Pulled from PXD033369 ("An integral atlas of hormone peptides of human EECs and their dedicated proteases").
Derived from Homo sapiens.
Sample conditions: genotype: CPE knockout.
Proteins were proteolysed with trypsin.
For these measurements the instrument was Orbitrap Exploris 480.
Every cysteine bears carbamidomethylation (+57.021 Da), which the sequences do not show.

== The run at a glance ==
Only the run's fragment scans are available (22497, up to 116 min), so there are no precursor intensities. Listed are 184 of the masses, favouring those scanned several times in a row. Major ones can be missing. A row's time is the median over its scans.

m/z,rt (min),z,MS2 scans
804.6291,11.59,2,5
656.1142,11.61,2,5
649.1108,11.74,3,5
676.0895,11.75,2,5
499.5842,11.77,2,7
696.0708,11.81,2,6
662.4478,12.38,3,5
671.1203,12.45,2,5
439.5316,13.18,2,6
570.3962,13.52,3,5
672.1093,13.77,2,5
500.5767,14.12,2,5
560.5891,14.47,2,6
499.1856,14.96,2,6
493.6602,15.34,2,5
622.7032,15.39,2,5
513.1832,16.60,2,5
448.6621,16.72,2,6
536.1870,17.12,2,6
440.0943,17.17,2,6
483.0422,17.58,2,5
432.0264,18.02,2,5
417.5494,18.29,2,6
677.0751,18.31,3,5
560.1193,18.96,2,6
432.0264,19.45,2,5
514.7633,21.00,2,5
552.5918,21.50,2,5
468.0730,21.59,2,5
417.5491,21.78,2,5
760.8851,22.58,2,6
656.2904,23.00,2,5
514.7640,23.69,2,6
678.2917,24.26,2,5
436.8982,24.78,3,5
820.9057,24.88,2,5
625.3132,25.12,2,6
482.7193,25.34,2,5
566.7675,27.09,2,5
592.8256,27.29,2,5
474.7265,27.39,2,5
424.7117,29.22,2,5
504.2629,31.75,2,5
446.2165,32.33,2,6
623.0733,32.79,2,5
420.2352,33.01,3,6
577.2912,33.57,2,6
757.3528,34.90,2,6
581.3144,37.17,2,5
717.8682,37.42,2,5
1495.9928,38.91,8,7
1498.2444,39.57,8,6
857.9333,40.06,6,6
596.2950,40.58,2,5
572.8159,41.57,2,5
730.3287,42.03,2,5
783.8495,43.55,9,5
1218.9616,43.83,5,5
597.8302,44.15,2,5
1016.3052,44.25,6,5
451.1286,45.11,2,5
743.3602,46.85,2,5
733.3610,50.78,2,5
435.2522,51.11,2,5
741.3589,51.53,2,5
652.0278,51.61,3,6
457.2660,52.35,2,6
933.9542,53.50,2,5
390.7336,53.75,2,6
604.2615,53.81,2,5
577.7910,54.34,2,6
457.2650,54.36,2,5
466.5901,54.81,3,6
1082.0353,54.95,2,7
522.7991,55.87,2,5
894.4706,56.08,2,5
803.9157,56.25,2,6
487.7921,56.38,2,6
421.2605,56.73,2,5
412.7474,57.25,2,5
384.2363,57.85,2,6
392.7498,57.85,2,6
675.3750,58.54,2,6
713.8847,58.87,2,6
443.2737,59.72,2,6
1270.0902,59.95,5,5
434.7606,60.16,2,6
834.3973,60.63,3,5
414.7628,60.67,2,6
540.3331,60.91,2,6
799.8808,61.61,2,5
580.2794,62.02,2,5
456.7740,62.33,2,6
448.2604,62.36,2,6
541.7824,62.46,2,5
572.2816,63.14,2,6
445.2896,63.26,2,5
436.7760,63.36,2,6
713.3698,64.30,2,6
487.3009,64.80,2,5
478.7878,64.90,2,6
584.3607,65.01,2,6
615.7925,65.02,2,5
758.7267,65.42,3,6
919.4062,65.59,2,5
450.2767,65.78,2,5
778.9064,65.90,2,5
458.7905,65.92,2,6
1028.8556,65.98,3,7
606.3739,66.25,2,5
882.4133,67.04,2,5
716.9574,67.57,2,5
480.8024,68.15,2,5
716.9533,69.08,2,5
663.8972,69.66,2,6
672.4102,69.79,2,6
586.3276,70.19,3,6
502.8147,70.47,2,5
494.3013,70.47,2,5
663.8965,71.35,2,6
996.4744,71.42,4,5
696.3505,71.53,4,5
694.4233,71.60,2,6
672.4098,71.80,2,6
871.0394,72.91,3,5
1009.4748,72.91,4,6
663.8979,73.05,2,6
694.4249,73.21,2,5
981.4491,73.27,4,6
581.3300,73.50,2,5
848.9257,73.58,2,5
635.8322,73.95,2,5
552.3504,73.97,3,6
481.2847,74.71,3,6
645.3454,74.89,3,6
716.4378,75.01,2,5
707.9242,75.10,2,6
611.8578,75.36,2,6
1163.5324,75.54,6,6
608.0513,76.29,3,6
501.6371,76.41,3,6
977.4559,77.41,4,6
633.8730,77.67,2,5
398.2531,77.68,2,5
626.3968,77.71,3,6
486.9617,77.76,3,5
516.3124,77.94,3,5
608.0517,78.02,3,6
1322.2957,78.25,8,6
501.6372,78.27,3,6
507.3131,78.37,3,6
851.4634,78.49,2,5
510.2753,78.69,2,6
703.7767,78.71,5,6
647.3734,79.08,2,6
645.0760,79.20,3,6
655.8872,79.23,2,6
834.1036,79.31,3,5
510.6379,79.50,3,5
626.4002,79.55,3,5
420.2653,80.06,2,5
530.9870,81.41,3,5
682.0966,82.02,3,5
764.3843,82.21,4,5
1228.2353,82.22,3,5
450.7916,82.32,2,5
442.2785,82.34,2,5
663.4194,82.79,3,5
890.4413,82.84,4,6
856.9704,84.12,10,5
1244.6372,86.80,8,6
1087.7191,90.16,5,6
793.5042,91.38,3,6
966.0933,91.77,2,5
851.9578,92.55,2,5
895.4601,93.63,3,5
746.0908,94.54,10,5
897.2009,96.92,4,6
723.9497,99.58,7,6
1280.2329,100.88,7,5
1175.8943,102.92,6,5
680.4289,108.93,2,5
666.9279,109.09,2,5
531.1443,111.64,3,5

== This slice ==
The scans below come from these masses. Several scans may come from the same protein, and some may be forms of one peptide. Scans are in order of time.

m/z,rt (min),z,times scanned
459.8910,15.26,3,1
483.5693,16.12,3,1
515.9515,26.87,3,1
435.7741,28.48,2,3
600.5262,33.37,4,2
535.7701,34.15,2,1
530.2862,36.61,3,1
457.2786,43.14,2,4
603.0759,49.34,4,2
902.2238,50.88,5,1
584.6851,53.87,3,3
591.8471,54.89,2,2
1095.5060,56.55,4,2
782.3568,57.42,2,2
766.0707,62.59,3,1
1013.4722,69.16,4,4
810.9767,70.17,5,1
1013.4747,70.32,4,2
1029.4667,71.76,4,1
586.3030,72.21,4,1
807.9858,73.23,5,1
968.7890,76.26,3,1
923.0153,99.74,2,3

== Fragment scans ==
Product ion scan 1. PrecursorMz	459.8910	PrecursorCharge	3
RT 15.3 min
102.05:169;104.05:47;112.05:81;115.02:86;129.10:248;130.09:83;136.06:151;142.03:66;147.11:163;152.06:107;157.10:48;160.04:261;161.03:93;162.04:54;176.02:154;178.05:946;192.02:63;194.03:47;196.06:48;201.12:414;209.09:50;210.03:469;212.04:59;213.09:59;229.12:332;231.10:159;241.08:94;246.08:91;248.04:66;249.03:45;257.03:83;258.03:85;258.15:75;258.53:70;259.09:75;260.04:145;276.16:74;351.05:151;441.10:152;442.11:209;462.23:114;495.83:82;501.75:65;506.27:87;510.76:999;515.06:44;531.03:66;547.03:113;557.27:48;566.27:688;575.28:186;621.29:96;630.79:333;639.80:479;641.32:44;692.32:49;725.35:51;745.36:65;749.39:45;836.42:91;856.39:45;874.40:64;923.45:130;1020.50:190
Matched peaks:
  147.11 y1 +K
  276.16 y2 +E
  506.27 y4 +VM
  621.29 y5 +D
  749.39 y6 +K
  836.42 y7 +S
  923.45 y8 +S
  462.23 y8^2
  1020.50 y9 +P
  510.76 y9^2
  575.28 y10^2 +E
  639.80 y11^2 +E
  229.12 b2 +VE
  129.10 y1-H2O
  130.09 y1-NH3
  258.15 y2-H2O
  501.75 y9-H2O^2
  566.27 y10-H2O^2
  630.79 y11-H2O^2
  201.12 a2
  231.10 int(EE-CO)
  241.08 int(EE-H2O)
  259.09 int(EE)
  102.05 imm. E
  104.05 imm. M
Top candidate: VEEPSSKDVMEK
Conf.: firm, 99%
Alternative assignments: none

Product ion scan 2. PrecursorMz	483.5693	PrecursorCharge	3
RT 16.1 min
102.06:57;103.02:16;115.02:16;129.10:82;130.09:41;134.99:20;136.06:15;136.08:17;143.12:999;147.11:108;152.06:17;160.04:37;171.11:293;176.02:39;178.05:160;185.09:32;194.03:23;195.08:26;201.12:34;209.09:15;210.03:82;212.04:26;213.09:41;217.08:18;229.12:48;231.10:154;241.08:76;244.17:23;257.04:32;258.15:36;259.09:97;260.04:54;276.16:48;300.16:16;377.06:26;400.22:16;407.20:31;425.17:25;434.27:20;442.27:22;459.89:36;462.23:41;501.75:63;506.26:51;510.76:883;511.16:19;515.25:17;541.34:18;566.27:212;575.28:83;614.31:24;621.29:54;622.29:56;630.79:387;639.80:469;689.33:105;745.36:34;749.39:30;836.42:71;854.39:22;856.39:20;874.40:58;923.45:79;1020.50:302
Relative to scan 1, this peptide measures about 71.03 Da heavier. Shared peaks include scan 1's y6, y7, y8, y8^2, y9, y9^2, y10^2 and y11^2. Moved by the same mass: scan 1's b2 to 300.16 (b3 here).
Matched peaks:
  147.11 y1 +K
  276.16 y2 +E
  407.20 y3 +M
  506.26 y4 +V
  621.29 y5 +D
  749.39 y6 +K
  836.42 y7 +S
  923.45 y8 +S
  462.23 y8^2
  1020.50 y9 +P
  510.76 y9^2
  575.28 y10^2 +E
  639.80 y11^2 +E
  689.33 y12^2 +V
  459.89 y12^3
  171.11 b2 +AV
  300.16 b3 +E
  129.10 y1-H2O
  130.09 y1-NH3
  258.15 y2-H2O
  501.75 y9-H2O^2
  566.27 y10-H2O^2
  630.79 y11-H2O^2
  143.12 a2
  185.09 int(PS)
  201.12 int(VE-CO)
  229.12 int(VE)
  231.10 int(EE-CO)
  241.08 int(EE-H2O)
  259.09 int(EE)
  400.22 int(PSSK)
  515.25 int(PSSKD)
  102.06 imm. E
Top candidate: AVEEPSSKDVMEK
Conf.: firm, 99%
Alternative assignments: none

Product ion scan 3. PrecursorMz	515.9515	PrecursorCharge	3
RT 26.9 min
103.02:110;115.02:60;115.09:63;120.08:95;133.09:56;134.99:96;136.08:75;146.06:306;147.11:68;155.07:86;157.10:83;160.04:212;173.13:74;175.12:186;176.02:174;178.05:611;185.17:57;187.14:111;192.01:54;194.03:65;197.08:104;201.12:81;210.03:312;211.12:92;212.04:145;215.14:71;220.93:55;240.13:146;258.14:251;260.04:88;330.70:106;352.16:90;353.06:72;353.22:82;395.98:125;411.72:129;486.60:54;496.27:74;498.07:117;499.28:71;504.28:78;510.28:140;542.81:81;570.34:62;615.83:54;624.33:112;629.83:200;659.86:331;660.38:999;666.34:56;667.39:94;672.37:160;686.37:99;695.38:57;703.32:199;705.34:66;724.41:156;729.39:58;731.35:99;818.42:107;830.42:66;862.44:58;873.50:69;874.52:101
Matched peaks:
  175.12 y1 +R
  570.34 y5
  667.39 y6 +P
  724.41 y7 +G
  542.81 y10^2 +GFR
  624.33 y11^2 +Y
  659.86 y12^2 +A
  666.34 b6
  411.72 b7^2 +R
  629.83 b12^2
  686.37 b13^2 +L
  615.83 y11-NH3^2
  729.39 y13-NH3^2
  211.12 b2-NH3
  862.44 b8-NH3
  510.28 precursor-NH3^3
  120.08 imm. F
  136.08 imm. Y
Top candidate: ARAYGFRGPGPQLR
Conf.: firm, 99%
Alternative assignments: none

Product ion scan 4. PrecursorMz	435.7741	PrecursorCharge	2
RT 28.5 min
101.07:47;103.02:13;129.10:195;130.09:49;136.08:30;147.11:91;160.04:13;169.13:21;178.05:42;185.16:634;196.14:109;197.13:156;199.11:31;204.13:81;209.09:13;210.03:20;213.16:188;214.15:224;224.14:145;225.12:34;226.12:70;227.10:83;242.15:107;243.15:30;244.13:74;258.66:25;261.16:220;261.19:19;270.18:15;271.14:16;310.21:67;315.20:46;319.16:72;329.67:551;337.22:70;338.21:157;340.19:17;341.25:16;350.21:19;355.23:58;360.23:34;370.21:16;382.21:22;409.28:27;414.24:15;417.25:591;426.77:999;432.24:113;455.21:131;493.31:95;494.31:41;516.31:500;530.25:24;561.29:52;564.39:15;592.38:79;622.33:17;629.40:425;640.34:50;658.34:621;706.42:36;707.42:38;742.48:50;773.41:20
Matched peaks:
  147.11 y1 +K
  261.16 y2 +N
  360.23 y3 +V
  417.25 y4 +G
  516.31 y5 +V
  258.66 y5^2
  629.40 y6 +I
  315.20 y6^2
  742.48 y7 +L
  242.15 b2 +QL
  355.23 b3 +I
  129.10 y1-H2O
  130.09 y1-NH3
  244.13 y2-NH3
  224.14 b2-H2O
  225.12 b2-NH3
  337.22 b3-H2O
  338.21 b3-NH3
  493.31 b5-H2O
  592.38 b6-H2O
  706.42 b7-H2O
  101.07 a1
  214.15 a2
  426.77 precursor-H2O^2
  185.16 int(IV-CO)
  213.16 int(IV)
  270.18 int(IVG)
  271.14 int(GVN)
  370.21 int(VGVN)
Top candidate: QLIVGVNK
Conf.: firm, 99%
Alternative assignments: none

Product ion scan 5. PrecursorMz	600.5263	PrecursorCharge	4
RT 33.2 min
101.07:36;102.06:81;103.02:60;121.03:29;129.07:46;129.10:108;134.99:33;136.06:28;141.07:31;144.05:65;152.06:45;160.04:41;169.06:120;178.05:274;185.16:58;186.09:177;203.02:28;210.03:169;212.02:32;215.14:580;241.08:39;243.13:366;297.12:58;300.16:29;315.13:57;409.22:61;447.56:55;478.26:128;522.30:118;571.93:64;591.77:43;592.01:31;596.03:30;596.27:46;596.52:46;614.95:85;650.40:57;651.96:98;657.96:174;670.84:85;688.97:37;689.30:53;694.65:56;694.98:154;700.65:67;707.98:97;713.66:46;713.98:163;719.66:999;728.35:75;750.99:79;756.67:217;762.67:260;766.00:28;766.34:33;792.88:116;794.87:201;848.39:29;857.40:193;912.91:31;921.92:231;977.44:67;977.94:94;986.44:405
Matched peaks:
  409.22 y3 +SFR
  522.30 y4 +L
  650.40 y5 +K
  478.26 y8^2 +SSM
  670.84 y11^2 +NRD
  447.56 y11^3
  728.35 y12^2 +D
  792.88 y13^2 +E
  857.40 y14^2 +E
  571.93 y14^3
  921.92 y15^2 +E
  614.95 y15^3
  986.44 y16^2 +E
  657.96 y16^3
  700.65 y17^3 +Q
  719.66 y18^3 +G
  762.67 y19^3 +E
  243.13 b2 +LE
  300.16 b3 +G
  848.39 y14-H2O^2
  912.91 y15-H2O^2
  977.44 y16-H2O^2
  977.94 y16-NH3^2
  215.14 a2
  596.03 precursor-H2O^4
  596.27 precursor-NH3^4
  186.09 int(GQ)
  297.12 int(EGQ-H2O)
  315.13 int(EGQ)
  101.07 imm. Q
  102.06 imm. E
  596.52 precursor-NH3^4 isotope
Top candidate: LEGQEEEEDNRDSSMKLSFR
Conf.: firm, 99%
Alternative assignments: none

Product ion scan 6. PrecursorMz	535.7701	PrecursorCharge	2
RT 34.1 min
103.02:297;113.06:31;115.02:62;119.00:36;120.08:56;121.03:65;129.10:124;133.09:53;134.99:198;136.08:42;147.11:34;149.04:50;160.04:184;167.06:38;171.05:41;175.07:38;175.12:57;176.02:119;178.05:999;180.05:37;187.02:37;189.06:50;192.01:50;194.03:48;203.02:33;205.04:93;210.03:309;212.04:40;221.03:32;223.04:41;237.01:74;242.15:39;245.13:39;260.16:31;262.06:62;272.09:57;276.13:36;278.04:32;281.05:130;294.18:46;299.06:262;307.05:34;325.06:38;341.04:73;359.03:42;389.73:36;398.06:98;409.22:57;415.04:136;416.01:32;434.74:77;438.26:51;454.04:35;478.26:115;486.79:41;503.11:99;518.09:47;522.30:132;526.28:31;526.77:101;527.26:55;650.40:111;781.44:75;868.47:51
Compared with scan 5, this peptide measures about 1328.55 Da lighter. Recurring here: that scan's y3, y4, y5 and y8^2.
Matched peaks:
  175.12 y1 +R
  409.22 y3 +SF
  522.30 y4 +L
  650.40 y5 +K
  781.44 y6 +M
  868.47 y7 +S
  434.74 y7^2
  478.26 y8^2 +S
  272.09 b3-H2O
  175.07 a2
  526.77 precursor-H2O^2
  120.08 imm. F
Top candidate: DSSMKLSFR
Conf.: firm, 99%
Alternative assignments: none

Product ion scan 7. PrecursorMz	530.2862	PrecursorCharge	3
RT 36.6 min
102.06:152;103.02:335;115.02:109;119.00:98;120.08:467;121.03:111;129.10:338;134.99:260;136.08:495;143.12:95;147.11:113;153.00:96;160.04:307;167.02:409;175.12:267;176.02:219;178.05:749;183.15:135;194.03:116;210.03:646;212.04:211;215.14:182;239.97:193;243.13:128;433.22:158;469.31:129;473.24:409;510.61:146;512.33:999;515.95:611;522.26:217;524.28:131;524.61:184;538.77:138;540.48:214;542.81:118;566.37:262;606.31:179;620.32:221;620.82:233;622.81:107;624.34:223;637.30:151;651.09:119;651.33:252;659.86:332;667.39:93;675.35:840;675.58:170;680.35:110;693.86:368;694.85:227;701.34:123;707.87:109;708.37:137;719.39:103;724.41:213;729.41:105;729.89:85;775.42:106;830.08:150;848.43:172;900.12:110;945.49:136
Matched peaks:
  175.12 y1 +R
  667.39 y6
  724.41 y7 +G
  542.81 y10^2 +GFR
  624.34 y11^2 +Y
  659.86 y12^2 +A
  433.22 b7^2
  538.77 b10^2 +GPG
  651.33 b12^2 +PQ
  707.87 b13^2 +L
  524.28 precursor-H2O^3
  524.61 precursor-NH3^3
  120.08 imm. F
  136.08 imm. Y
  708.37 b13^2 isotope
Top candidate: (+43.01)-ARAYGFRGPGPQLR
Conf.: tentative, 45%
Alternative assignments: none

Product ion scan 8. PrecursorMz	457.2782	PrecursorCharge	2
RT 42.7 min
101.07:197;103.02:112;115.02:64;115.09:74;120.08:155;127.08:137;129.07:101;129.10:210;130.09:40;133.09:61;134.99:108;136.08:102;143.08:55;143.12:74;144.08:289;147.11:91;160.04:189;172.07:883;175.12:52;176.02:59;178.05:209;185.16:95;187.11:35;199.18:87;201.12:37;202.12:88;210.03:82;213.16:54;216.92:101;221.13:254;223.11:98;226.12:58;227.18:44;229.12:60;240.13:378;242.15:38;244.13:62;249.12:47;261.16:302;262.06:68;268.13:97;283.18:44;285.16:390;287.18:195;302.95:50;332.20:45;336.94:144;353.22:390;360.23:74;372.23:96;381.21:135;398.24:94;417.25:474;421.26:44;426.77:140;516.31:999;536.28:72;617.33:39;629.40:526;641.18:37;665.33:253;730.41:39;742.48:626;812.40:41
Against scan 4, the neutral mass is about 43.01 Da heavier. Recurring here: that scan's y1, y2, y3, y4, y5, y6 and y7. Shifted by that mass: scan 4's b2 to 285.16, b3 to 398.24.
Matched peaks:
  147.11 y1 +K
  261.16 y2 +N
  360.23 y3 +V
  417.25 y4 +G
  516.31 y5 +V
  629.40 y6 +I
  742.48 y7 +L
  172.07 b1 +(+43.01)-Q
  285.16 b2 +L
  398.24 b3 +I
  129.10 y1-H2O
  130.09 y1-NH3
  244.13 y2-NH3
  268.13 b2-NH3
  381.21 b3-NH3
  144.08 a1
  185.16 int(IV-CO)
  199.18 int(LI-CO)
  213.16 int(IV)
  227.18 int(LI)
  101.07 imm. Q
Top candidate: (+43.01)-QLIVGVNK
Conf.: good, 90%
Alternative assignments: none

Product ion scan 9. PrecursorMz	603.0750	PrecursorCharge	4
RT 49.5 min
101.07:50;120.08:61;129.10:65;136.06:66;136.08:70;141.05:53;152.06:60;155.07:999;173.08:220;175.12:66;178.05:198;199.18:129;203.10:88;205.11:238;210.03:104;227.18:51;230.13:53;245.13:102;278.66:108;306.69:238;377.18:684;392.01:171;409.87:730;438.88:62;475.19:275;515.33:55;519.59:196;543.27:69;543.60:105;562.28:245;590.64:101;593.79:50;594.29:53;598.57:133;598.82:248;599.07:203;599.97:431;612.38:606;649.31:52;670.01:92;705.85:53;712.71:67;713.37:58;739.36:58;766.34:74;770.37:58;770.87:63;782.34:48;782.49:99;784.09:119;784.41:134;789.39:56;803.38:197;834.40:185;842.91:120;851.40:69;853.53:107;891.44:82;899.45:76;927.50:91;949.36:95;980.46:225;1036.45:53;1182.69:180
Matched peaks:
  175.12 y1 +R
  515.33 y4 +LQV
  612.38 y5 +P
  306.69 y5^2
  782.49 y7 +GL
  853.53 y8 +A
  1182.69 y11 +SLE
  927.50 y17^2
  278.66 b4^2
  409.87 b10^3
  438.88 b11^3 +S
  519.59 b13^3 +LE
  543.27 b14^3 +A
  842.91 b15^2 +G
  562.28 b15^3
  899.45 b16^2 +L
  599.97 b16^3
  670.01 b18^3 +PL
  712.71 b19^3 +Q
  649.31 b11-NH3^2
  705.85 b12-NH3^2
  770.37 b13-NH3^2
  834.40 b15-NH3^2
  598.57 precursor-H2O^4
  598.82 precursor-NH3^4
  101.07 imm. Q
  543.60 b14^3 isotope
  599.07 precursor-NH3^4 isotope
  770.87 b13-NH3^2 isotope
Top candidate: RGWRPSSREDSLEAGLPLQVR
Conf.: firm, 99%
Alternative assignments: none

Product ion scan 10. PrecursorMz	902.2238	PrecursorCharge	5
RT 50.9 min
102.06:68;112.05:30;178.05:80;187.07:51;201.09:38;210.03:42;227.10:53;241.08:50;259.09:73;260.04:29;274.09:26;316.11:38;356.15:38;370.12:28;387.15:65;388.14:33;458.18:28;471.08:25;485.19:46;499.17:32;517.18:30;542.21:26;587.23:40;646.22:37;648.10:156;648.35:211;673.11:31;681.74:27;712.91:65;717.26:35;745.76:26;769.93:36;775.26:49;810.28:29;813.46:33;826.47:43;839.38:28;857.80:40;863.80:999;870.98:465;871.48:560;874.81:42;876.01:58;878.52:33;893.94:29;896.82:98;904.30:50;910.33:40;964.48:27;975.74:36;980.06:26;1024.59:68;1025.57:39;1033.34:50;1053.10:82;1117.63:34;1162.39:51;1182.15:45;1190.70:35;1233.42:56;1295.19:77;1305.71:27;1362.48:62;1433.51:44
Matched peaks:
  1190.70 y10
  712.91 y12^2 +PH
  769.93 y13^2 +N
  826.47 y14^2 +L
  876.01 y15^2 +V
  1024.59 y18^2 +PTV
  1053.10 y19^2 +G
  1117.63 y20^2 +E
  1182.15 y21^2 +E
  1295.19 y23^2 +PE
  863.80 y23^3
  896.82 y24^3 +V
  259.09 b2 +EE
  388.14 b3 +E
  517.18 b4 +E
  646.22 b5 +E
  775.26 b6 +E
  904.30 b7 +E
  1033.34 b8 +E
  1162.39 b9 +E
  1233.42 b10 +A
  1362.48 b11 +E
  1433.51 b12 +A
  241.08 b2-H2O
  370.12 b3-H2O
  499.17 b4-H2O
  102.06 a1
  187.07 int(GE)
  201.09 int(EA)
  227.10 int(PE)
  316.11 int(GEE)
  356.15 int(PEE)
  387.15 int(EAGE)
  485.19 int(PEEE)
  542.21 int(PEEEG)
Top candidate: EEEEEEEEEAEAGEEAVPEEEGPTVVLNPHPSLGYKEIRK
Conf.: firm, 99%
Alternative assignments: none

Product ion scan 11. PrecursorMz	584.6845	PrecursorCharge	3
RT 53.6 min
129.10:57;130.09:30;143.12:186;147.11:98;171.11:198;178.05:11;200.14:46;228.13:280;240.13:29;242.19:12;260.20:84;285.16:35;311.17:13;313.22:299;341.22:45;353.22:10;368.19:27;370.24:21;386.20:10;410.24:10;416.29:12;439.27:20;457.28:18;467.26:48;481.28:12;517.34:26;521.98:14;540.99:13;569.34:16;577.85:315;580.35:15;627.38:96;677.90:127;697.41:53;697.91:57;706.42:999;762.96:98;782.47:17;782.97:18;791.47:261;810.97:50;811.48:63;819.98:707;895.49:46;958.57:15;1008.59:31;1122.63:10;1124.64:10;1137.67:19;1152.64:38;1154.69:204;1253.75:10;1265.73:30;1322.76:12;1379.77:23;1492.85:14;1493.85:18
Matched peaks:
  147.11 y1 +K
  260.20 y2 +L
  416.29 y4 +GV
  517.34 y5 +T
  958.57 y9
  1154.69 y11 +PV
  577.85 y11^2
  1253.75 y12 +V
  627.38 y12^2
  677.90 y13^2 +T
  706.42 y14^2 +G
  762.96 y15^2 +I
  791.47 y16^2 +G
  819.98 y17^2 +G
  171.11 b2 +IG
  228.13 b3 +G
  341.22 b4 +I
  1492.85 b16
  129.10 y1-H2O
  130.09 y1-NH3
  242.19 y2-H2O
  1137.67 y11-NH3
  569.34 y11-NH3^2
  697.41 y14-H2O^2
  782.47 y16-H2O^2
  810.97 y17-H2O^2
  481.28 b6-H2O
  580.35 b7-H2O
  143.12 a2
  200.14 a3
  313.22 a4
  285.16 int(GGIG)
  353.22 int(VPVG)
  697.91 y14-H2O^2 isotope
  782.97 y16-H2O^2 isotope
  811.48 y17-H2O^2 isotope
  1493.85 b16 isotope
Top candidate: IGGIGTVPVGRVETGVLK
Conf.: firm, 99%
Alternative assignments: none

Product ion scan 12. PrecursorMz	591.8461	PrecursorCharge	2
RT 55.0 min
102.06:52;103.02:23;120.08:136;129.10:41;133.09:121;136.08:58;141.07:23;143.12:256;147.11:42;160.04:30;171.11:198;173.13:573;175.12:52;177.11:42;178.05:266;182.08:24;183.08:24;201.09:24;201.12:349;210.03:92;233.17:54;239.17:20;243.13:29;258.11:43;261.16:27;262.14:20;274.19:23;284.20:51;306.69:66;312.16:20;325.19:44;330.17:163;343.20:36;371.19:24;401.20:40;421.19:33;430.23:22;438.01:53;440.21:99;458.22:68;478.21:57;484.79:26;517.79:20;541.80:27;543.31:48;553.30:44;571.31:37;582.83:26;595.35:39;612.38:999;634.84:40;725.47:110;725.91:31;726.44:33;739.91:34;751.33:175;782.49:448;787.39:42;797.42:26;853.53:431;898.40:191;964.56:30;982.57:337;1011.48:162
Against scan 9, the neutral mass is about 1226.59 Da lighter. The peaks in common include scan 9's y1, y5, y5^2, y7 and y8.
Matched peaks:
  175.12 y1 +R
  274.19 y2 +V
  612.38 y5 +PLQ
  306.69 y5^2
  725.47 y6 +L
  782.49 y7 +G
  853.53 y8 +A
  982.57 y9 +E
  201.12 b2 +SL
  330.17 b3 +E
  401.20 b4 +A
  458.22 b5 +G
  571.31 b6 +L
  595.35 y5-NH3
  964.56 y9-H2O
  312.16 b3-H2O
  440.21 b5-H2O
  553.30 b6-H2O
  173.13 a2
  430.23 a5
  543.31 a6
  143.12 int(GL-CO)
  171.11 int(GL)
  183.08 int(EA-H2O)
  201.09 int(EA)
  243.13 int(LE)
  258.11 int(EAG)
  371.19 int(LEAG)
  102.06 imm. E
Top candidate: SLEAGLPLQVR
Conf.: firm, 99%
Alternative assignments: none

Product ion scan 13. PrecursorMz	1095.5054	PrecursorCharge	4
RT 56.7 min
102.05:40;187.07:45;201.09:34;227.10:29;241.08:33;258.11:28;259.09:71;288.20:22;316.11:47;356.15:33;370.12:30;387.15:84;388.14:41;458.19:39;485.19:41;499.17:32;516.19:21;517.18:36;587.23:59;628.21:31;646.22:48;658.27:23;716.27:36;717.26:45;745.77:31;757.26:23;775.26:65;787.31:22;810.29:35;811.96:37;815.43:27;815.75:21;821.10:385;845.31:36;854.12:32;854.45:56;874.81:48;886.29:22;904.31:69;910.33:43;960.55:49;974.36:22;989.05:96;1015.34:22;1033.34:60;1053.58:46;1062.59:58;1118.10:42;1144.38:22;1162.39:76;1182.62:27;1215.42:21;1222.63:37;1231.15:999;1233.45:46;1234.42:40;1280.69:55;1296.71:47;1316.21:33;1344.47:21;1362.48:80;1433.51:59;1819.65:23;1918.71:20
Relative to scan 10, this peptide measures about 128.09 Da lighter. The peaks in common include that scan's b5, b6, b7, b8, b9, b10, b11 and b12. Shifted by that mass, divided by the ion's charge: scan 10's y10 to 1062.59 (y9 here), y15^2 to 811.96 (y14^2 here), y18^2 to 960.55 (y17^2 here), y19^2 to 989.05 (y18^2 here), y20^2 to 1053.58 (y19^2 here).
Matched peaks:
  288.20 y2 +IR
  1062.59 y9
  1296.71 y11 +PH
  811.96 y14^2 +VLN
  960.55 y17^2 +PTV
  989.05 y18^2 +G
  1053.58 y19^2 +E
  1118.10 y20^2 +E
  1182.62 y21^2 +E
  1231.15 y22^2 +P
  821.10 y22^3
  1280.69 y23^2 +V
  854.12 y23^3
  1316.21 y24^2 +A
  259.09 b2 +EE
  388.14 b3 +E
  517.18 b4 +E
  646.22 b5 +E
  775.26 b6 +E
  904.31 b7 +E
  1033.34 b8 +E
  1162.39 b9 +E
  1233.45 b10 +A
  1362.48 b11 +E
  1433.51 b12 +A
  1819.65 b16
  1918.71 b17 +V
  1222.63 y22-NH3^2
  241.08 b2-H2O
  370.12 b3-H2O
  499.17 b4-H2O
  628.21 b5-H2O
  757.26 b6-H2O
  886.29 b7-H2O
  1015.34 b8-H2O
  1144.38 b9-H2O
  1215.42 b10-H2O
  1344.47 b11-H2O
  102.05 a1
  187.07 int(GE)
  201.09 int(EA)
  227.10 int(PE)
  258.11 int(EAG)
  316.11 int(GEE)
  356.15 int(PEE)
  387.15 int(EAGE)
  485.19 int(PEEE)
  854.45 y23^3 isotope
Top candidate: EEEEEEEEEAEAGEEAVPEEEGPTVVLNPHPSLGYKEIR
Conf.: firm, 99%
Alternative assignments: none

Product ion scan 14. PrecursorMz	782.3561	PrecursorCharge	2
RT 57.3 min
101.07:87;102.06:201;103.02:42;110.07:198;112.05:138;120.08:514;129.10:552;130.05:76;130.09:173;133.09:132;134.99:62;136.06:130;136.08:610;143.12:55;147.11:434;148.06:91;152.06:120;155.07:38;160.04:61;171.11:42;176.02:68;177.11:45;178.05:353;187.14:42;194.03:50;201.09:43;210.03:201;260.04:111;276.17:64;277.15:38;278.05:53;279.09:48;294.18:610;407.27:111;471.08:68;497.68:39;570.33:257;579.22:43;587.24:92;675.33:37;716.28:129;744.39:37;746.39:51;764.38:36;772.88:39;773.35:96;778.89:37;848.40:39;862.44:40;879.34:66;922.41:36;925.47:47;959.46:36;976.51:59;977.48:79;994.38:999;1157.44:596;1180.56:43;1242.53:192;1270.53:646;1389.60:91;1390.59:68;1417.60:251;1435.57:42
Matched peaks:
  147.11 y1 +K
  294.18 y2 +F
  407.27 y3 +L
  570.33 y4 +Y
  201.09 b2 +(+42.01)-GT
  587.24 b5 +RDD
  716.28 b6 +E
  879.34 b7 +Y
  994.38 b8 +D
  497.68 b8^2
  1157.44 b9 +Y
  579.22 b9^2
  1270.53 b10 +L
  1417.60 b11 +F
  129.10 y1-H2O
  130.09 y1-NH3
  276.17 y2-H2O
  277.15 y2-NH3
  959.46 y7-H2O
  1242.53 a10
  1389.60 a11
  773.35 precursor-H2O^2
  102.06 imm. E
  120.08 imm. F
  136.08 imm. Y
Top candidate: (+42.01)-GTRDDEYDYLFK
Conf.: firm, 99%
Alternative assignments: none

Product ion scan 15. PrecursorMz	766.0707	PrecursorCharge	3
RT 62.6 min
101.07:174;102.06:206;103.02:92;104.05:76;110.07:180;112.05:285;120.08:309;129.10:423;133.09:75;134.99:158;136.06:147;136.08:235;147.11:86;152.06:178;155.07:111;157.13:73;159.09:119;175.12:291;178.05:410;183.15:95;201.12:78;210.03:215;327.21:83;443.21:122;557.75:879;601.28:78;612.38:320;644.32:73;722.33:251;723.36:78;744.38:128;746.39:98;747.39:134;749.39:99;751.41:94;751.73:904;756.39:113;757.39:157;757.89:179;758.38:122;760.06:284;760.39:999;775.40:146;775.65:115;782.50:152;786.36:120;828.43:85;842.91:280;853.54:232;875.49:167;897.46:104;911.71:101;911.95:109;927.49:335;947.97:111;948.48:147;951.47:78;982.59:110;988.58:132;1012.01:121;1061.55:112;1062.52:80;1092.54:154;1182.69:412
Against scan 9, this peptide measures about 113.08 Da lighter. The peaks in common include that scan's y1, y5, y7, y8, y11 and y17^2. Shifted by that mass, divided by the ion's charge: that scan's b15^2 to 786.36 (b14^2 here), b16^2 to 842.91 (b15^2 here).
Matched peaks:
  175.12 y1 +R
  612.38 y5
  782.50 y7 +GL
  853.54 y8 +A
  982.59 y9 +E
  1182.69 y11 +SL
  927.49 y17^2
  443.21 b3 +(+43.01)-GWR
  557.75 b9^2
  722.33 b12^2 +SLE
  786.36 b14^2 +AG
  842.91 b15^2 +L
  947.97 b17^2 +PL
  1012.01 b18^2 +Q
  1061.55 b19^2 +V
  760.06 precursor-H2O^3
  760.39 precursor-NH3^3
  201.12 int(SL)
  101.07 imm. Q
  102.06 imm. E
  159.09 imm. W
  948.48 b17^2 isotope
Top candidate: (+43.01)-GWRPSSREDSLEAGLPLQVR
Conf.: fair, 65%
Alternative assignments: none

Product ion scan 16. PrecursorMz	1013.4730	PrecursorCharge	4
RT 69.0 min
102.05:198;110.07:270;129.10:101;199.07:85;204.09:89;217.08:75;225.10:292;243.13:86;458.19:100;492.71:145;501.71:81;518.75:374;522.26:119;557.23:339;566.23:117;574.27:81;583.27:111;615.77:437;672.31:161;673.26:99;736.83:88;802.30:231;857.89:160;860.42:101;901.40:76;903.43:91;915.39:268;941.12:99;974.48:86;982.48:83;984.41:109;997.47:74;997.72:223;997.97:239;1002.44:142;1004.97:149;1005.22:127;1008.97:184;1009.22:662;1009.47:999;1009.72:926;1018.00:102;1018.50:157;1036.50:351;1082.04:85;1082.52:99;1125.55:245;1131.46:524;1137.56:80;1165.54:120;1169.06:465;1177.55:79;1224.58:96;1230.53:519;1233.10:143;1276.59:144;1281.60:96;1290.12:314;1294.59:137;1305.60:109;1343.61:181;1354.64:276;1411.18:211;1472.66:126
Matched peaks:
  522.26 y4
  1036.50 y9
  518.75 y9^2
  1165.54 y10 +E
  583.27 y10^2
  1294.59 y11 +E
  982.48 y17^2
  1018.00 y18^2 +A
  1082.04 y19^2 +Q
  1125.55 y20^2 +S
  1169.06 y21^2 +S
  1233.10 y22^2 +Q
  1290.12 y23^2 +N
  860.42 y23^3
  1354.64 y24^2 +E
  903.43 y24^3
  1411.18 y25^2 +L
  941.12 y25^3
  225.10 b2 +HS
  673.26 b6
  802.30 b7 +E
  915.39 b8 +L
  458.19 b8^2
  501.71 b9^2 +S
  1131.46 b10 +E
  566.23 b10^2
  1230.53 b11 +V
  615.77 b11^2
  1343.61 b12 +L
  672.31 b12^2
  1472.66 b13 +E
  736.83 b13^2
  857.89 b15^2 +NQ
  901.40 b16^2 +S
  129.10 y1-H2O
  1018.50 y9-H2O
  574.27 y10-H2O^2
  1276.59 y11-H2O
  1009.47 y18-NH3^2
  1224.58 y22-NH3^2
  1281.60 y23-NH3^2
  984.41 b9-H2O
  492.71 b9-H2O^2
  557.23 b10-H2O^2
  997.47 precursor-CH4SO^4
  1008.97 precursor-H2O^4
  1009.22 precursor-NH3^4
  199.07 int(SE-H2O)
  217.08 int(SE)
  243.13 int(EL)
  102.05 imm. E
  110.07 imm. H
  997.72 precursor-CH4SO^4 isotope
  997.97 precursor-CH4SO^4 2nd isotope
Top candidate: HSGFEDELSEVLENQSSQAELKEAVEEPSSKDVM(+15.99)EK
Conf.: firm, 99%
Alternative assignments: none

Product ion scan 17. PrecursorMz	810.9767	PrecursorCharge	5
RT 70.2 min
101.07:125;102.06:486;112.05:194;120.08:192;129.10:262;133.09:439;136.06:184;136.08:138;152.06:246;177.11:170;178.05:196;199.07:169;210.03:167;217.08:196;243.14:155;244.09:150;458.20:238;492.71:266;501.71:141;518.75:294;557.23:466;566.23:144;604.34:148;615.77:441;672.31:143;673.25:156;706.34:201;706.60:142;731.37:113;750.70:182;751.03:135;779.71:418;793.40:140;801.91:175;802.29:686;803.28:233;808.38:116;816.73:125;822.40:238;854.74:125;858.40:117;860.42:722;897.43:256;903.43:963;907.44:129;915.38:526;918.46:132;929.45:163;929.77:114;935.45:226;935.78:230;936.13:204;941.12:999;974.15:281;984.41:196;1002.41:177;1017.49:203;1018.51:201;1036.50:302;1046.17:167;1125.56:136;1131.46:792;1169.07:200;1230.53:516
Same neutral mass as scan 16, in a different charge state. Recurring here: that scan's b12^2, y9, y9^2, y20^2, y21^2, y23^3, y24^3 and y25^3.
Matched peaks:
  1036.50 y9
  518.75 y9^2
  1125.56 y20^2
  750.70 y20^3
  1169.07 y21^2 +S
  779.71 y21^3
  822.40 y22^3 +Q
  860.42 y23^3 +N
  903.43 y24^3 +E
  941.12 y25^3 +L
  974.15 y26^3 +V
  1046.17 y28^3 +SE
  673.25 b6
  802.29 b7 +E
  915.38 b8 +L
  458.20 b8^2
  1002.41 b9 +S
  501.71 b9^2
  1131.46 b10 +E
  566.23 b10^2
  1230.53 b11 +V
  615.77 b11^2
  672.31 b12^2 +L
  129.10 y1-H2O
  984.41 b9-H2O
  492.71 b9-H2O^2
  557.23 b10-H2O^2
  199.07 int(SE-H2O)
  217.08 int(SE)
  243.14 int(EL)
  244.09 int(EN)
  101.07 imm. Q
  102.06 imm. E
  120.08 imm. F
Top candidate: HSGFEDELSEVLENQSSQAELKEAVEEPSSKDVM(+15.99)EK
Conf.: good, 90%
Alternative assignments: none

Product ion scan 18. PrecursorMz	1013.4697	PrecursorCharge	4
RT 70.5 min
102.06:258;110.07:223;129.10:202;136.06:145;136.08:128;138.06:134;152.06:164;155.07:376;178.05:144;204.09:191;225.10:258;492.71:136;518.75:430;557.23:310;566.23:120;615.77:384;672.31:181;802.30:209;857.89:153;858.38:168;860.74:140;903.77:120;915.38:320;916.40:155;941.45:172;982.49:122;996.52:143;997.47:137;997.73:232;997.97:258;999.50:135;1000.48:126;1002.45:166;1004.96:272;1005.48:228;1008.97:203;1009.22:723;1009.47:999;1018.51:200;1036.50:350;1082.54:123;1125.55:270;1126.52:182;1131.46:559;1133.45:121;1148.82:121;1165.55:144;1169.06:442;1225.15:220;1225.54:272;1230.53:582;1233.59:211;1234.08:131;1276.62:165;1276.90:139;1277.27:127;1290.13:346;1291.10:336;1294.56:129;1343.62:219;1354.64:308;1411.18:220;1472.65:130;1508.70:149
The same neutral mass as scan 17, at another charge and at about the same time. Recurring here: scan 17's b10^2, b11, b11^2, b12^2, y9, y9^2, y20^2 and y21^2.
Matched peaks:
  1036.50 y9
  518.75 y9^2
  1165.55 y10 +E
  982.49 y17^2
  1125.55 y20^2 +SQA
  1169.06 y21^2 +S
  1290.13 y23^2 +NQ
  1354.64 y24^2 +E
  1411.18 y25^2 +L
  225.10 b2 +HS
  802.30 b7
  915.38 b8 +L
  1131.46 b10 +SE
  566.23 b10^2
  1230.53 b11 +V
  615.77 b11^2
  1343.62 b12 +L
  672.31 b12^2
  1472.65 b13 +E
  857.89 b15^2 +NQ
  129.10 y1-H2O
  1018.51 y9-H2O
  1009.47 y18-NH3^2
  492.71 b9-H2O^2
  557.23 b10-H2O^2
  997.47 precursor-CH4SO^4
  1008.97 precursor-H2O^4
  1009.22 precursor-NH3^4
  102.06 imm. E
  110.07 imm. H
  997.73 precursor-CH4SO^4 isotope
  997.97 precursor-CH4SO^4 2nd isotope
Top candidate: HSGFEDELSEVLENQSSQAELKEAVEEPSSKDVM(+15.99)EK
Conf.: good, 90%
Alternative assignments: none

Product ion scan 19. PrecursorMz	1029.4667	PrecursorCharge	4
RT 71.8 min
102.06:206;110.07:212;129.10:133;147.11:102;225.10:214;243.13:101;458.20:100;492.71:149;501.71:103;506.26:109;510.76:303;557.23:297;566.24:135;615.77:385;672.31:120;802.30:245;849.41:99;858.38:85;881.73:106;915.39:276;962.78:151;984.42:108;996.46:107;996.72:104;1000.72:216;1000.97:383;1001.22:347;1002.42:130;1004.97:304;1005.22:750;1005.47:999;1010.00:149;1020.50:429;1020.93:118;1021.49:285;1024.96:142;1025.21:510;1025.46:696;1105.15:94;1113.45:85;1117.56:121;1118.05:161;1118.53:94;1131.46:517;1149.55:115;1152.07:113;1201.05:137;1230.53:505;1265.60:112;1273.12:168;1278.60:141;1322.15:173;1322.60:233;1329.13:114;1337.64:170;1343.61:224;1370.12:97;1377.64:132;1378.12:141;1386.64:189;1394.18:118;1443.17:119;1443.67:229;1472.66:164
Against scan 16, this peptide measures about 63.97 Da heavier. The peaks in common include scan 16's b9^2, b10, b10^2, b11, b11^2, b12, b12^2 and b13. Shifted by that mass, divided by the ion's charge: scan 16's y21^2 to 1201.05, y23^3 to 881.73, y25^2 to 1443.17.
Matched peaks:
  147.11 y1 +K
  506.26 y4 +VME
  1020.50 y9
  510.76 y9^2
  1149.55 y10 +E
  1278.60 y11 +E
  1010.00 y18^2
  1201.05 y21^2 +S(+79.97)SQ
  881.73 y23^3 +NQ
  1443.17 y25^2 +LE
  225.10 b2 +HS
  802.30 b7
  915.39 b8 +L
  458.20 b8^2
  1002.42 b9 +S
  501.71 b9^2
  1131.46 b10 +E
  566.24 b10^2
  1230.53 b11 +V
  615.77 b11^2
  1343.61 b12 +L
  672.31 b12^2
  1472.66 b13 +E
  129.10 y1-H2O
  1152.07 y21-H3PO4^2
  1273.12 y23-H3PO4^2
  1337.64 y24-H3PO4^2
  1394.18 y25-H3PO4^2
  492.71 b9-H2O^2
  1113.45 b10-H2O
  557.23 b10-H2O^2
  1004.97 precursor-H3PO4^4
  1024.96 precursor-H2O^4
  1025.21 precursor-NH3^4
  243.13 int(EL)
  102.06 imm. E
  110.07 imm. H
  1005.22 precursor-H3PO4^4 isotope
  1005.47 precursor-H3PO4^4 2nd isotope
  1025.46 precursor-NH3^4 isotope
  1443.67 y25^2 isotope
Top candidate: HSGFEDELSEVLENQS(+79.97)SQAELKEAVEEPSSKDVMEK
Conf.: tentative, 60%
Alternative assignments: HSGFEDELSEVLENQSS(+79.97)QAELKEAVEEPSSKDVMEK - speculative, 30%

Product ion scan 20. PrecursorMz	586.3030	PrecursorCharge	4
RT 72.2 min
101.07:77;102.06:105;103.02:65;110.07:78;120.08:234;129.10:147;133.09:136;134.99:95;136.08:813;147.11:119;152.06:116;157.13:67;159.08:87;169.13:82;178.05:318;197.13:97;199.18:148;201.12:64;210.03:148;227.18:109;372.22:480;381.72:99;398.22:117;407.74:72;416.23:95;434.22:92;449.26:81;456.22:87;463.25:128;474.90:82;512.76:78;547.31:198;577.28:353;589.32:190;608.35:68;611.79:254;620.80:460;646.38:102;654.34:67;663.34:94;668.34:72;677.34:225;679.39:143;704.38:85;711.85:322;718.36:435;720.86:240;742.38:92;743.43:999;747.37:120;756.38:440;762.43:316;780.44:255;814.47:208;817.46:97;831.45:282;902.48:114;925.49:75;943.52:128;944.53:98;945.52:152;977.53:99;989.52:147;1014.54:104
Matched peaks:
  147.11 y1 +K
  589.32 y5
  718.36 y6 +E
  831.45 y7 +I
  416.23 y7^2
  902.48 y8 +A
  989.52 y9 +S
  654.34 b5
  456.22 b7^2 +QE
  512.76 b8^2 +L
  577.28 b9^2 +E
  620.80 b10^2 +S
  677.34 b11^2 +L
  720.86 b12^2 +S
  756.38 b13^2 +A
  129.10 y1-H2O
  611.79 b10-H2O^2
  668.34 b11-H2O^2
  711.85 b12-H2O^2
  747.37 b13-H2O^2
  101.07 imm. Q
  102.06 imm. E
Top candidate: RRPEDQELESLSAIEAELEK
Conf.: firm, 99%
Alternative assignments: none

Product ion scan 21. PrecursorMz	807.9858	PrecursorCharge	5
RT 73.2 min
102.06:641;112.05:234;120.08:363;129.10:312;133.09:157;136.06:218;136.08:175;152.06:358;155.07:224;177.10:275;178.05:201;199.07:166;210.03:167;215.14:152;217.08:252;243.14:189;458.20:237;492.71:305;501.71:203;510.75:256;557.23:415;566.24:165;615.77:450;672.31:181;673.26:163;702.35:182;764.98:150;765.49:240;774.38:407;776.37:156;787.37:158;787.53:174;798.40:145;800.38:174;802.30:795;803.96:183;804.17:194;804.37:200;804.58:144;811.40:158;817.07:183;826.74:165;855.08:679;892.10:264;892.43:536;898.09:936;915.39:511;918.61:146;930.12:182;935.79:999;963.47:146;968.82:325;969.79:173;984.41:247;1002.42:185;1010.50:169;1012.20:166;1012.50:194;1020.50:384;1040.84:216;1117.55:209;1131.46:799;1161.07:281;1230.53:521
Matched peaks:
  1020.50 y9
  510.75 y9^2
  1117.55 y20^2
  1161.07 y21^2 +S
  774.38 y21^3
  817.07 y22^3 +Q
  855.08 y23^3 +N
  898.09 y24^3 +E
  935.79 y25^3 +L
  968.82 y26^3 +V
  1040.84 y28^3 +SE
  673.26 b6
  802.30 b7 +E
  915.39 b8 +L
  458.20 b8^2
  1002.42 b9 +S
  501.71 b9^2
  1131.46 b10 +E
  566.24 b10^2
  1230.53 b11 +V
  615.77 b11^2
  672.31 b12^2 +L
  129.10 y1-H2O
  984.41 b9-H2O
  492.71 b9-H2O^2
  557.23 b10-H2O^2
  804.17 precursor-H2O^5
  804.37 precursor-NH3^5
  199.07 int(SE-H2O)
  215.14 int(EL-CO)
  217.08 int(SE)
  243.14 int(EL)
  102.06 imm. E
  120.08 imm. F
  804.58 precursor-NH3^5 isotope
Top candidate: HSGFEDELSEVLENQSSQAELKEAVEEPSSKDVMEK selected as M+1
Conf.: fair, 80%
Alternative assignments: HSGFEDELSEVLEN(+0.98)QSSQAELKEAVEEPSSKDVMEK - speculative, 5%

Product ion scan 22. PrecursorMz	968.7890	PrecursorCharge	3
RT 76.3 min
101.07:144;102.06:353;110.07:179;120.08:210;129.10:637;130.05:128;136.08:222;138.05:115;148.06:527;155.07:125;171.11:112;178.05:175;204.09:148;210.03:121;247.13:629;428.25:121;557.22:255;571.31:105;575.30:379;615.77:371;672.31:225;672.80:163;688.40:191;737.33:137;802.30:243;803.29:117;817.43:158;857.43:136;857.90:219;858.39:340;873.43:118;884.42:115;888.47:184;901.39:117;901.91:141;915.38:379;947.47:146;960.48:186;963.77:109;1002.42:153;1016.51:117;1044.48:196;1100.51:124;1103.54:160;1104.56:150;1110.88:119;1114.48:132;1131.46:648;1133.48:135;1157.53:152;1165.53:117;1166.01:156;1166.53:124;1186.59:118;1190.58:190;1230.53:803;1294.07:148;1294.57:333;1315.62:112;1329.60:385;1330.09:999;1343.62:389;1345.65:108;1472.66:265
Compared with scan 17, this peptide measures about 1146.50 Da lighter. Shared peaks include scan 17's b7, b8, b9, b10, b11, b11^2 and b12^2.
Matched peaks:
  148.06 y1 +E
  247.13 y2 +V
  575.30 y5 +KEA
  688.40 y6 +L
  817.43 y7 +E
  888.47 y8 +A
  1016.51 y9 +Q
  1103.54 y10 +S
  1190.58 y11 +S
  802.30 b7
  915.38 b8 +L
  1002.42 b9 +S
  1131.46 b10 +E
  1230.53 b11 +V
  615.77 b11^2
  1343.62 b12 +L
  672.31 b12^2
  1472.66 b13 +E
  857.90 b15^2 +NQ
  901.39 b16^2 +S
  1044.48 b19^2 +SQA
  1165.53 b21^2 +EL
  1294.07 b23^2 +KE
  1329.60 b24^2 +A
  130.05 y1-H2O
  557.22 b10-H2O^2
  1315.62 a12
  171.11 int(AV)
  428.25 int(KEAV)
  101.07 imm. Q
  102.06 imm. E
  110.07 imm. H
  120.08 imm. F
  858.39 b15^2 isotope
  1294.57 b23^2 isotope
  1330.09 b24^2 isotope
Top candidate: HSGFEDELSEVLENQSSQAELKEAVE
Conf.: firm, 99%
Alternative assignments: none

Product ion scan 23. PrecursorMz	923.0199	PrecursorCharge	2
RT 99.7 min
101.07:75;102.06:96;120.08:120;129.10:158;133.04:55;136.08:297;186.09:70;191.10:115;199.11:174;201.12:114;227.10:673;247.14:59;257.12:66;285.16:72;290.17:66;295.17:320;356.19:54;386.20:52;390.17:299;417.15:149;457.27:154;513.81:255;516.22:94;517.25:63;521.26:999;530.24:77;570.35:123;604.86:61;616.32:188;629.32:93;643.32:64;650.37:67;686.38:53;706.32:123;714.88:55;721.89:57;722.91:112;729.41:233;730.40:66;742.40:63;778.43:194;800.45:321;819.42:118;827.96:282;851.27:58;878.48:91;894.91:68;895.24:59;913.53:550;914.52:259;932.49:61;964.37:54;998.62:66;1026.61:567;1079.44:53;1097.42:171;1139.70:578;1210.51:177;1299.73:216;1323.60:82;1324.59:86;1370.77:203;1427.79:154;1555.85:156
Matched peaks:
  191.10 y2 +TA
  290.17 y3 +V
  706.32 y7
  932.49 y9 +LL
  517.25 b5
  616.32 b6 +V
  729.41 b7 +L
  800.45 b8 +A
  913.53 b9 +L
  457.27 b9^2
  1026.61 b10 +L
  513.81 b10^2
  1139.70 b11 +L
  570.35 b11^2
  1299.73 b12 +C
  650.37 b12^2
  1370.77 b13 +A
  1427.79 b14 +G
  1555.85 b15 +Q
  778.43 b15^2
  827.96 b16^2 +V
  878.48 b17^2 +T
  998.62 a10
  186.09 int(GQ)
  201.12 int(VT)
  257.12 int(AGQ)
  285.16 int(GQV)
  356.19 int(AGQV)
  386.20 int(GQVT)
  417.15 int(CAGQ)
  101.07 imm. Q
  133.04 imm. C(cam)
Top candidate: MRSAAVLALLLCAGQVTA
Conf.: firm, 99%
Alternative assignments: none

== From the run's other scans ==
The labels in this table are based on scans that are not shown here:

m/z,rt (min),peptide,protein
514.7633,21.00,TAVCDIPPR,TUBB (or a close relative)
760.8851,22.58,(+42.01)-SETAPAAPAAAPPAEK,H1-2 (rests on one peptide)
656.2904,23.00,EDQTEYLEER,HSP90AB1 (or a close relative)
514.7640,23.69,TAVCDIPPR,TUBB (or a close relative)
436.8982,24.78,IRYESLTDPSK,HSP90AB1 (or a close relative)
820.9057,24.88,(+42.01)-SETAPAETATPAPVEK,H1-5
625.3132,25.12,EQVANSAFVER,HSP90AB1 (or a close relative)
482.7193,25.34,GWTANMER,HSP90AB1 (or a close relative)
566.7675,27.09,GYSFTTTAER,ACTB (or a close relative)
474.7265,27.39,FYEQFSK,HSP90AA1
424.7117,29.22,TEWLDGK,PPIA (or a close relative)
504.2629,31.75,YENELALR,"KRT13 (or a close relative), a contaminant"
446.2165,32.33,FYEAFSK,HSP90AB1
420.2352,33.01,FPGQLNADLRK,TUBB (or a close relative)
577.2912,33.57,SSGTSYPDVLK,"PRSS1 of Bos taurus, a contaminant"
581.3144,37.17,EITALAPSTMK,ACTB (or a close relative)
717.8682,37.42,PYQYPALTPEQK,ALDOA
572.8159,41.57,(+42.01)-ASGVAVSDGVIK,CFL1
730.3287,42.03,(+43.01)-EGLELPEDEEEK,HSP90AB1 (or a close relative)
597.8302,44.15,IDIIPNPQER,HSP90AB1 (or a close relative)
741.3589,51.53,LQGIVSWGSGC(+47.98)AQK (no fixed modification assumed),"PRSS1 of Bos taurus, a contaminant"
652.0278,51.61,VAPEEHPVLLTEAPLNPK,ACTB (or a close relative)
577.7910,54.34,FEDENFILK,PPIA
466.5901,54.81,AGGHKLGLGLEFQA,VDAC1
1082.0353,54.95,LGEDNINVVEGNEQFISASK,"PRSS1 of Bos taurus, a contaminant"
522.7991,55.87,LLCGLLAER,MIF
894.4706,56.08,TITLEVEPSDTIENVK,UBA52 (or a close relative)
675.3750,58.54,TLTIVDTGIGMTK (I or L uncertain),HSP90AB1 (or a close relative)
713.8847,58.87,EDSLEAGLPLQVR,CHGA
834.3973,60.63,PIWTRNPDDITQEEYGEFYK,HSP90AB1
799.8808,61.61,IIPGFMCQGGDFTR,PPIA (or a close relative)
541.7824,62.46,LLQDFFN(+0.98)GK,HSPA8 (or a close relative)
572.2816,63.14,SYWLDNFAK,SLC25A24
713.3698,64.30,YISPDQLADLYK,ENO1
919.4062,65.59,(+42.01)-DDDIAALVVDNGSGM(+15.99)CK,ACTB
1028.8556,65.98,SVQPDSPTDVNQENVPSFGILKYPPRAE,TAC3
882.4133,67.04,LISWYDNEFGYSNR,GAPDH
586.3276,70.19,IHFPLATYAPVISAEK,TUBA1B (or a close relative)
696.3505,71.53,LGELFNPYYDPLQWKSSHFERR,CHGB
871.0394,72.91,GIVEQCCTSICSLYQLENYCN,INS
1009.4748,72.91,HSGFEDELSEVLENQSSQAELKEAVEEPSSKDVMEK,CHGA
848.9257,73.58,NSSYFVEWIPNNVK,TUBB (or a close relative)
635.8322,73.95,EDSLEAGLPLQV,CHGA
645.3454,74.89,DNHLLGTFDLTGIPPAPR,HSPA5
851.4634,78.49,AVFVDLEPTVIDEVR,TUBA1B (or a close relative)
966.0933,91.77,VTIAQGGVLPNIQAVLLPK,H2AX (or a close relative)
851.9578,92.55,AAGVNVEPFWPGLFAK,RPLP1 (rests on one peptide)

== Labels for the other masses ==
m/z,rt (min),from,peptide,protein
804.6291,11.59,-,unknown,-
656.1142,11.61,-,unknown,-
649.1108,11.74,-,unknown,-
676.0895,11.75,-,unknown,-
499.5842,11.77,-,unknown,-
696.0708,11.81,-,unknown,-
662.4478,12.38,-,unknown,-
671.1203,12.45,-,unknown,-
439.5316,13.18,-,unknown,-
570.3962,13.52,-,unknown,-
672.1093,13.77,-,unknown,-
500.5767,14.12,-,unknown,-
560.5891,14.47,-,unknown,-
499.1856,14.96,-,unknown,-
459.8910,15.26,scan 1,VEEPSSKDVMEK,CHGA
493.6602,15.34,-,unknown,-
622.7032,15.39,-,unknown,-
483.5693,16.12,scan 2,AVEEPSSKDVMEK,CHGA
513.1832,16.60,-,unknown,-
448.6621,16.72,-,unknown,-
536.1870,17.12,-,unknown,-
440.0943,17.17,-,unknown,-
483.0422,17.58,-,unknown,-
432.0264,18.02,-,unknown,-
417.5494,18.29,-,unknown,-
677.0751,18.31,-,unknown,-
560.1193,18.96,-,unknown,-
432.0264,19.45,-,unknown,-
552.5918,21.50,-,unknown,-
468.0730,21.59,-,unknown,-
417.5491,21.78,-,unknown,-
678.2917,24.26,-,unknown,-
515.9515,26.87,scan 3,ARAYGFRGPGPQLR,CHGA
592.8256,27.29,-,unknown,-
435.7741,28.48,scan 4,QLIVGVNK,EEF1A1 (or a close relative)
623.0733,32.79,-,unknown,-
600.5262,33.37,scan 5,LEGQEEEEDNRDSSMKLSFR,CHGA
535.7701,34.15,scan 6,DSSMKLSFR,CHGA
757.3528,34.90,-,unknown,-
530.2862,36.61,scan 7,(+43.01)-ARAYGFRGPGPQLR (only a guess),"CHGA, if the peptide is right"
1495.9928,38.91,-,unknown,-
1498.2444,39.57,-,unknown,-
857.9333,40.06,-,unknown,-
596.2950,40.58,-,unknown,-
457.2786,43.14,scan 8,(+43.01)-QLIVGVNK,EEF1A1 (or a close relative)
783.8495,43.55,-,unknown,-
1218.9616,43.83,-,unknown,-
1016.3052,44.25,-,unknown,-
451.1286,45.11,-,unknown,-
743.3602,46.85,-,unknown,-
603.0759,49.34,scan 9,RGWRPSSREDSLEAGLPLQVR,CHGA
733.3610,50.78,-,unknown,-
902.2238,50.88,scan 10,EEEEEEEEEAEAGEEAVPEEEGPTVVLNPHPSLGYKEIRK,CHGA
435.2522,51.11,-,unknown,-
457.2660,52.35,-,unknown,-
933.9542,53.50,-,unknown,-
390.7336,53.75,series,"likely a PEG-type polymer or detergent, one of a series with steps of C2H4O",-
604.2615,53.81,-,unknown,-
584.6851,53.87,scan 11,IGGIGTVPVGRVETGVLK,EEF1A1 (or a close relative)
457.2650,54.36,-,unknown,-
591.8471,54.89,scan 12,SLEAGLPLQVR,CHGA
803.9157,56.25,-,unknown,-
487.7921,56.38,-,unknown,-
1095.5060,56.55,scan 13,EEEEEEEEEAEAGEEAVPEEEGPTVVLNPHPSLGYKEIR,CHGA
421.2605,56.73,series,"likely a PEG-type polymer or detergent, one of a series with steps of C2H4O",-
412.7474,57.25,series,"likely a PEG-type polymer or detergent, one of a series with steps of C2H4O",-
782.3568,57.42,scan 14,(+42.01)-GTRDDEYDYLFK,RAB11B (or a close relative)
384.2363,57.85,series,"likely a PEG-type polymer or detergent, one of a series with steps of C2H4O",-
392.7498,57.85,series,"likely a PEG-type polymer or detergent, one of a series with steps of C2H4O",-
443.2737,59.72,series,"likely a PEG-type polymer or detergent, one of a series with steps of C2H4O",-
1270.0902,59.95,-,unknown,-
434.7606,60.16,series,"likely a PEG-type polymer or detergent, one of a series with steps of C2H4O",-
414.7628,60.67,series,"likely a PEG-type polymer or detergent, one of a series with steps of C2H4O",-
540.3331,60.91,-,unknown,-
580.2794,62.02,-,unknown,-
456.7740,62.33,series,"likely a PEG-type polymer or detergent, one of a series with steps of C2H4O",-
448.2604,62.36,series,"likely a PEG-type polymer or detergent, one of a series with steps of C2H4O",-
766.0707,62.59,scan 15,(+43.01)-GWRPSSREDSLEAGLPLQVR (uncertain),"CHGA, if the peptide is right"
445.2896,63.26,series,"likely a PEG-type polymer or detergent, one of a series with steps of C2H4O",-
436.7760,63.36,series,"likely a PEG-type polymer or detergent, one of a series with steps of C2H4O",-
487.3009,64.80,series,"likely a PEG-type polymer or detergent, one of a series with steps of C2H4O",-
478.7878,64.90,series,"likely a PEG-type polymer or detergent, one of a series with steps of C2H4O",-
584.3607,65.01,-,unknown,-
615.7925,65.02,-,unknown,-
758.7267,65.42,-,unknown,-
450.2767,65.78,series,"likely a PEG-type polymer or detergent, one of a series with steps of C2H4O",-
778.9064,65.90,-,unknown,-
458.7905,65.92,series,"likely a PEG-type polymer or detergent, one of a series with steps of C2H4O",-
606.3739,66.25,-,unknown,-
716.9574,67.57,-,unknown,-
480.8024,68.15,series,"likely a PEG-type polymer or detergent, one of a series with steps of C2H4O",-
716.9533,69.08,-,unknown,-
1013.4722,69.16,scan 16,HSGFEDELSEVLENQSSQAELKEAVEEPSSKDVM(+15.99)EK,CHGA
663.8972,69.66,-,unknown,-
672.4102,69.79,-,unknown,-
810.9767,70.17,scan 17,HSGFEDELSEVLENQSSQAELKEAVEEPSSKDVM(+15.99)EK,CHGA
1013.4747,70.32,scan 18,HSGFEDELSEVLENQSSQAELKEAVEEPSSKDVM(+15.99)EK,CHGA
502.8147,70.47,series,"likely a PEG-type polymer or detergent, one of a series with steps of C2H4O",-
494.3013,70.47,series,"likely a PEG-type polymer or detergent, one of a series with steps of C2H4O",-
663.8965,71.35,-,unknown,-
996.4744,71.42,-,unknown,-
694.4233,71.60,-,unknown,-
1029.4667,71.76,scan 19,HSGFEDELSEVLENQS(+79.97)SQAELKEAVEEPSSKDVMEK (site uncertain),CHGA
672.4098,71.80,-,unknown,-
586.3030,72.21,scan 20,RRPEDQELESLSAIEAELEK,CHGA
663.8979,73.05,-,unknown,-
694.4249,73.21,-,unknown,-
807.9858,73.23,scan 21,HSGFEDELSEVLENQSSQAELKEAVEEPSSKDVMEK selected as M+1 (uncertain),CHGA
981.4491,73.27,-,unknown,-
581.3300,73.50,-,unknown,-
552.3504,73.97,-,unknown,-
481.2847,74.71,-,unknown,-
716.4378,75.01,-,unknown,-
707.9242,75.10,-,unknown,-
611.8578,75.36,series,"likely a PEG-type polymer or detergent, one of a series with steps of C2H4O",-
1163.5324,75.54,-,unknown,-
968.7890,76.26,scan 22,HSGFEDELSEVLENQSSQAELKEAVE,CHGA
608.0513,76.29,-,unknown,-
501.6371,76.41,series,"likely a PEG-type polymer or detergent, one of a series with steps of C2H4O",-
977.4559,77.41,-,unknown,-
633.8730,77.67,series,"likely a PEG-type polymer or detergent, one of a series with steps of C2H4O",-
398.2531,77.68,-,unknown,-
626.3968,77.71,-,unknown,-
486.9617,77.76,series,"likely a PEG-type polymer or detergent, one of a series with steps of C2H4O",-
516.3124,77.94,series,"likely a PEG-type polymer or detergent, one of a series with steps of C2H4O",-
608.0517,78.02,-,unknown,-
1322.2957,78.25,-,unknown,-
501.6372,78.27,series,"likely a PEG-type polymer or detergent, one of a series with steps of C2H4O",-
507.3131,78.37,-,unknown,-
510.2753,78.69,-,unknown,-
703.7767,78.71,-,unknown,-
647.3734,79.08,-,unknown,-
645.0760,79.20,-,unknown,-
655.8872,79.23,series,"likely a PEG-type polymer or detergent, one of a series with steps of C2H4O",-
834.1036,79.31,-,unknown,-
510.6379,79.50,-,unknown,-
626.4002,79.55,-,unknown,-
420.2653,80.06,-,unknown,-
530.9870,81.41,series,"likely a PEG-type polymer or detergent, one of a series with steps of C2H4O",-
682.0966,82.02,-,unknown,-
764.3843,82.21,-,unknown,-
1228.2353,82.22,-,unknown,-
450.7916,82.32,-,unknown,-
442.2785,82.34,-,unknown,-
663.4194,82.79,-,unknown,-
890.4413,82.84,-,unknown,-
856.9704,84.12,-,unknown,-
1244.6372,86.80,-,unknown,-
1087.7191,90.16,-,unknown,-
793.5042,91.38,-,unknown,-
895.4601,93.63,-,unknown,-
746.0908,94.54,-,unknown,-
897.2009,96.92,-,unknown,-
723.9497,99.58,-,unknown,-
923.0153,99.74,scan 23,MRSAAVLALLLCAGQVTA,CHGA
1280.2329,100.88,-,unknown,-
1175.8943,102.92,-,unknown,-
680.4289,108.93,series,"likely a PEG-type polymer or detergent, one of a series with steps of C2H4O",-
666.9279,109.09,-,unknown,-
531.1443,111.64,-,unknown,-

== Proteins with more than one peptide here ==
- Scans 1, 2, 3, 5, 6, 9, 10, 12, 13, 16, 17, 18, 19, 20, 21, 22 and 23: 13 peptides of Chromogranin-A (CHGA, P10645). These scans cover residues 1-18, 97-132, 228-267, 358-412 and 427-446 of its 457 residues. Scans 7 and 15 may belong here too.
- Scans 4, 8 and 11: 2 peptides of Elongation factor 1-alpha 1 (EEF1A1, P68104). These scans cover residues 147-154 and 256-273 of its 462 residues. Each could also come from a close relative.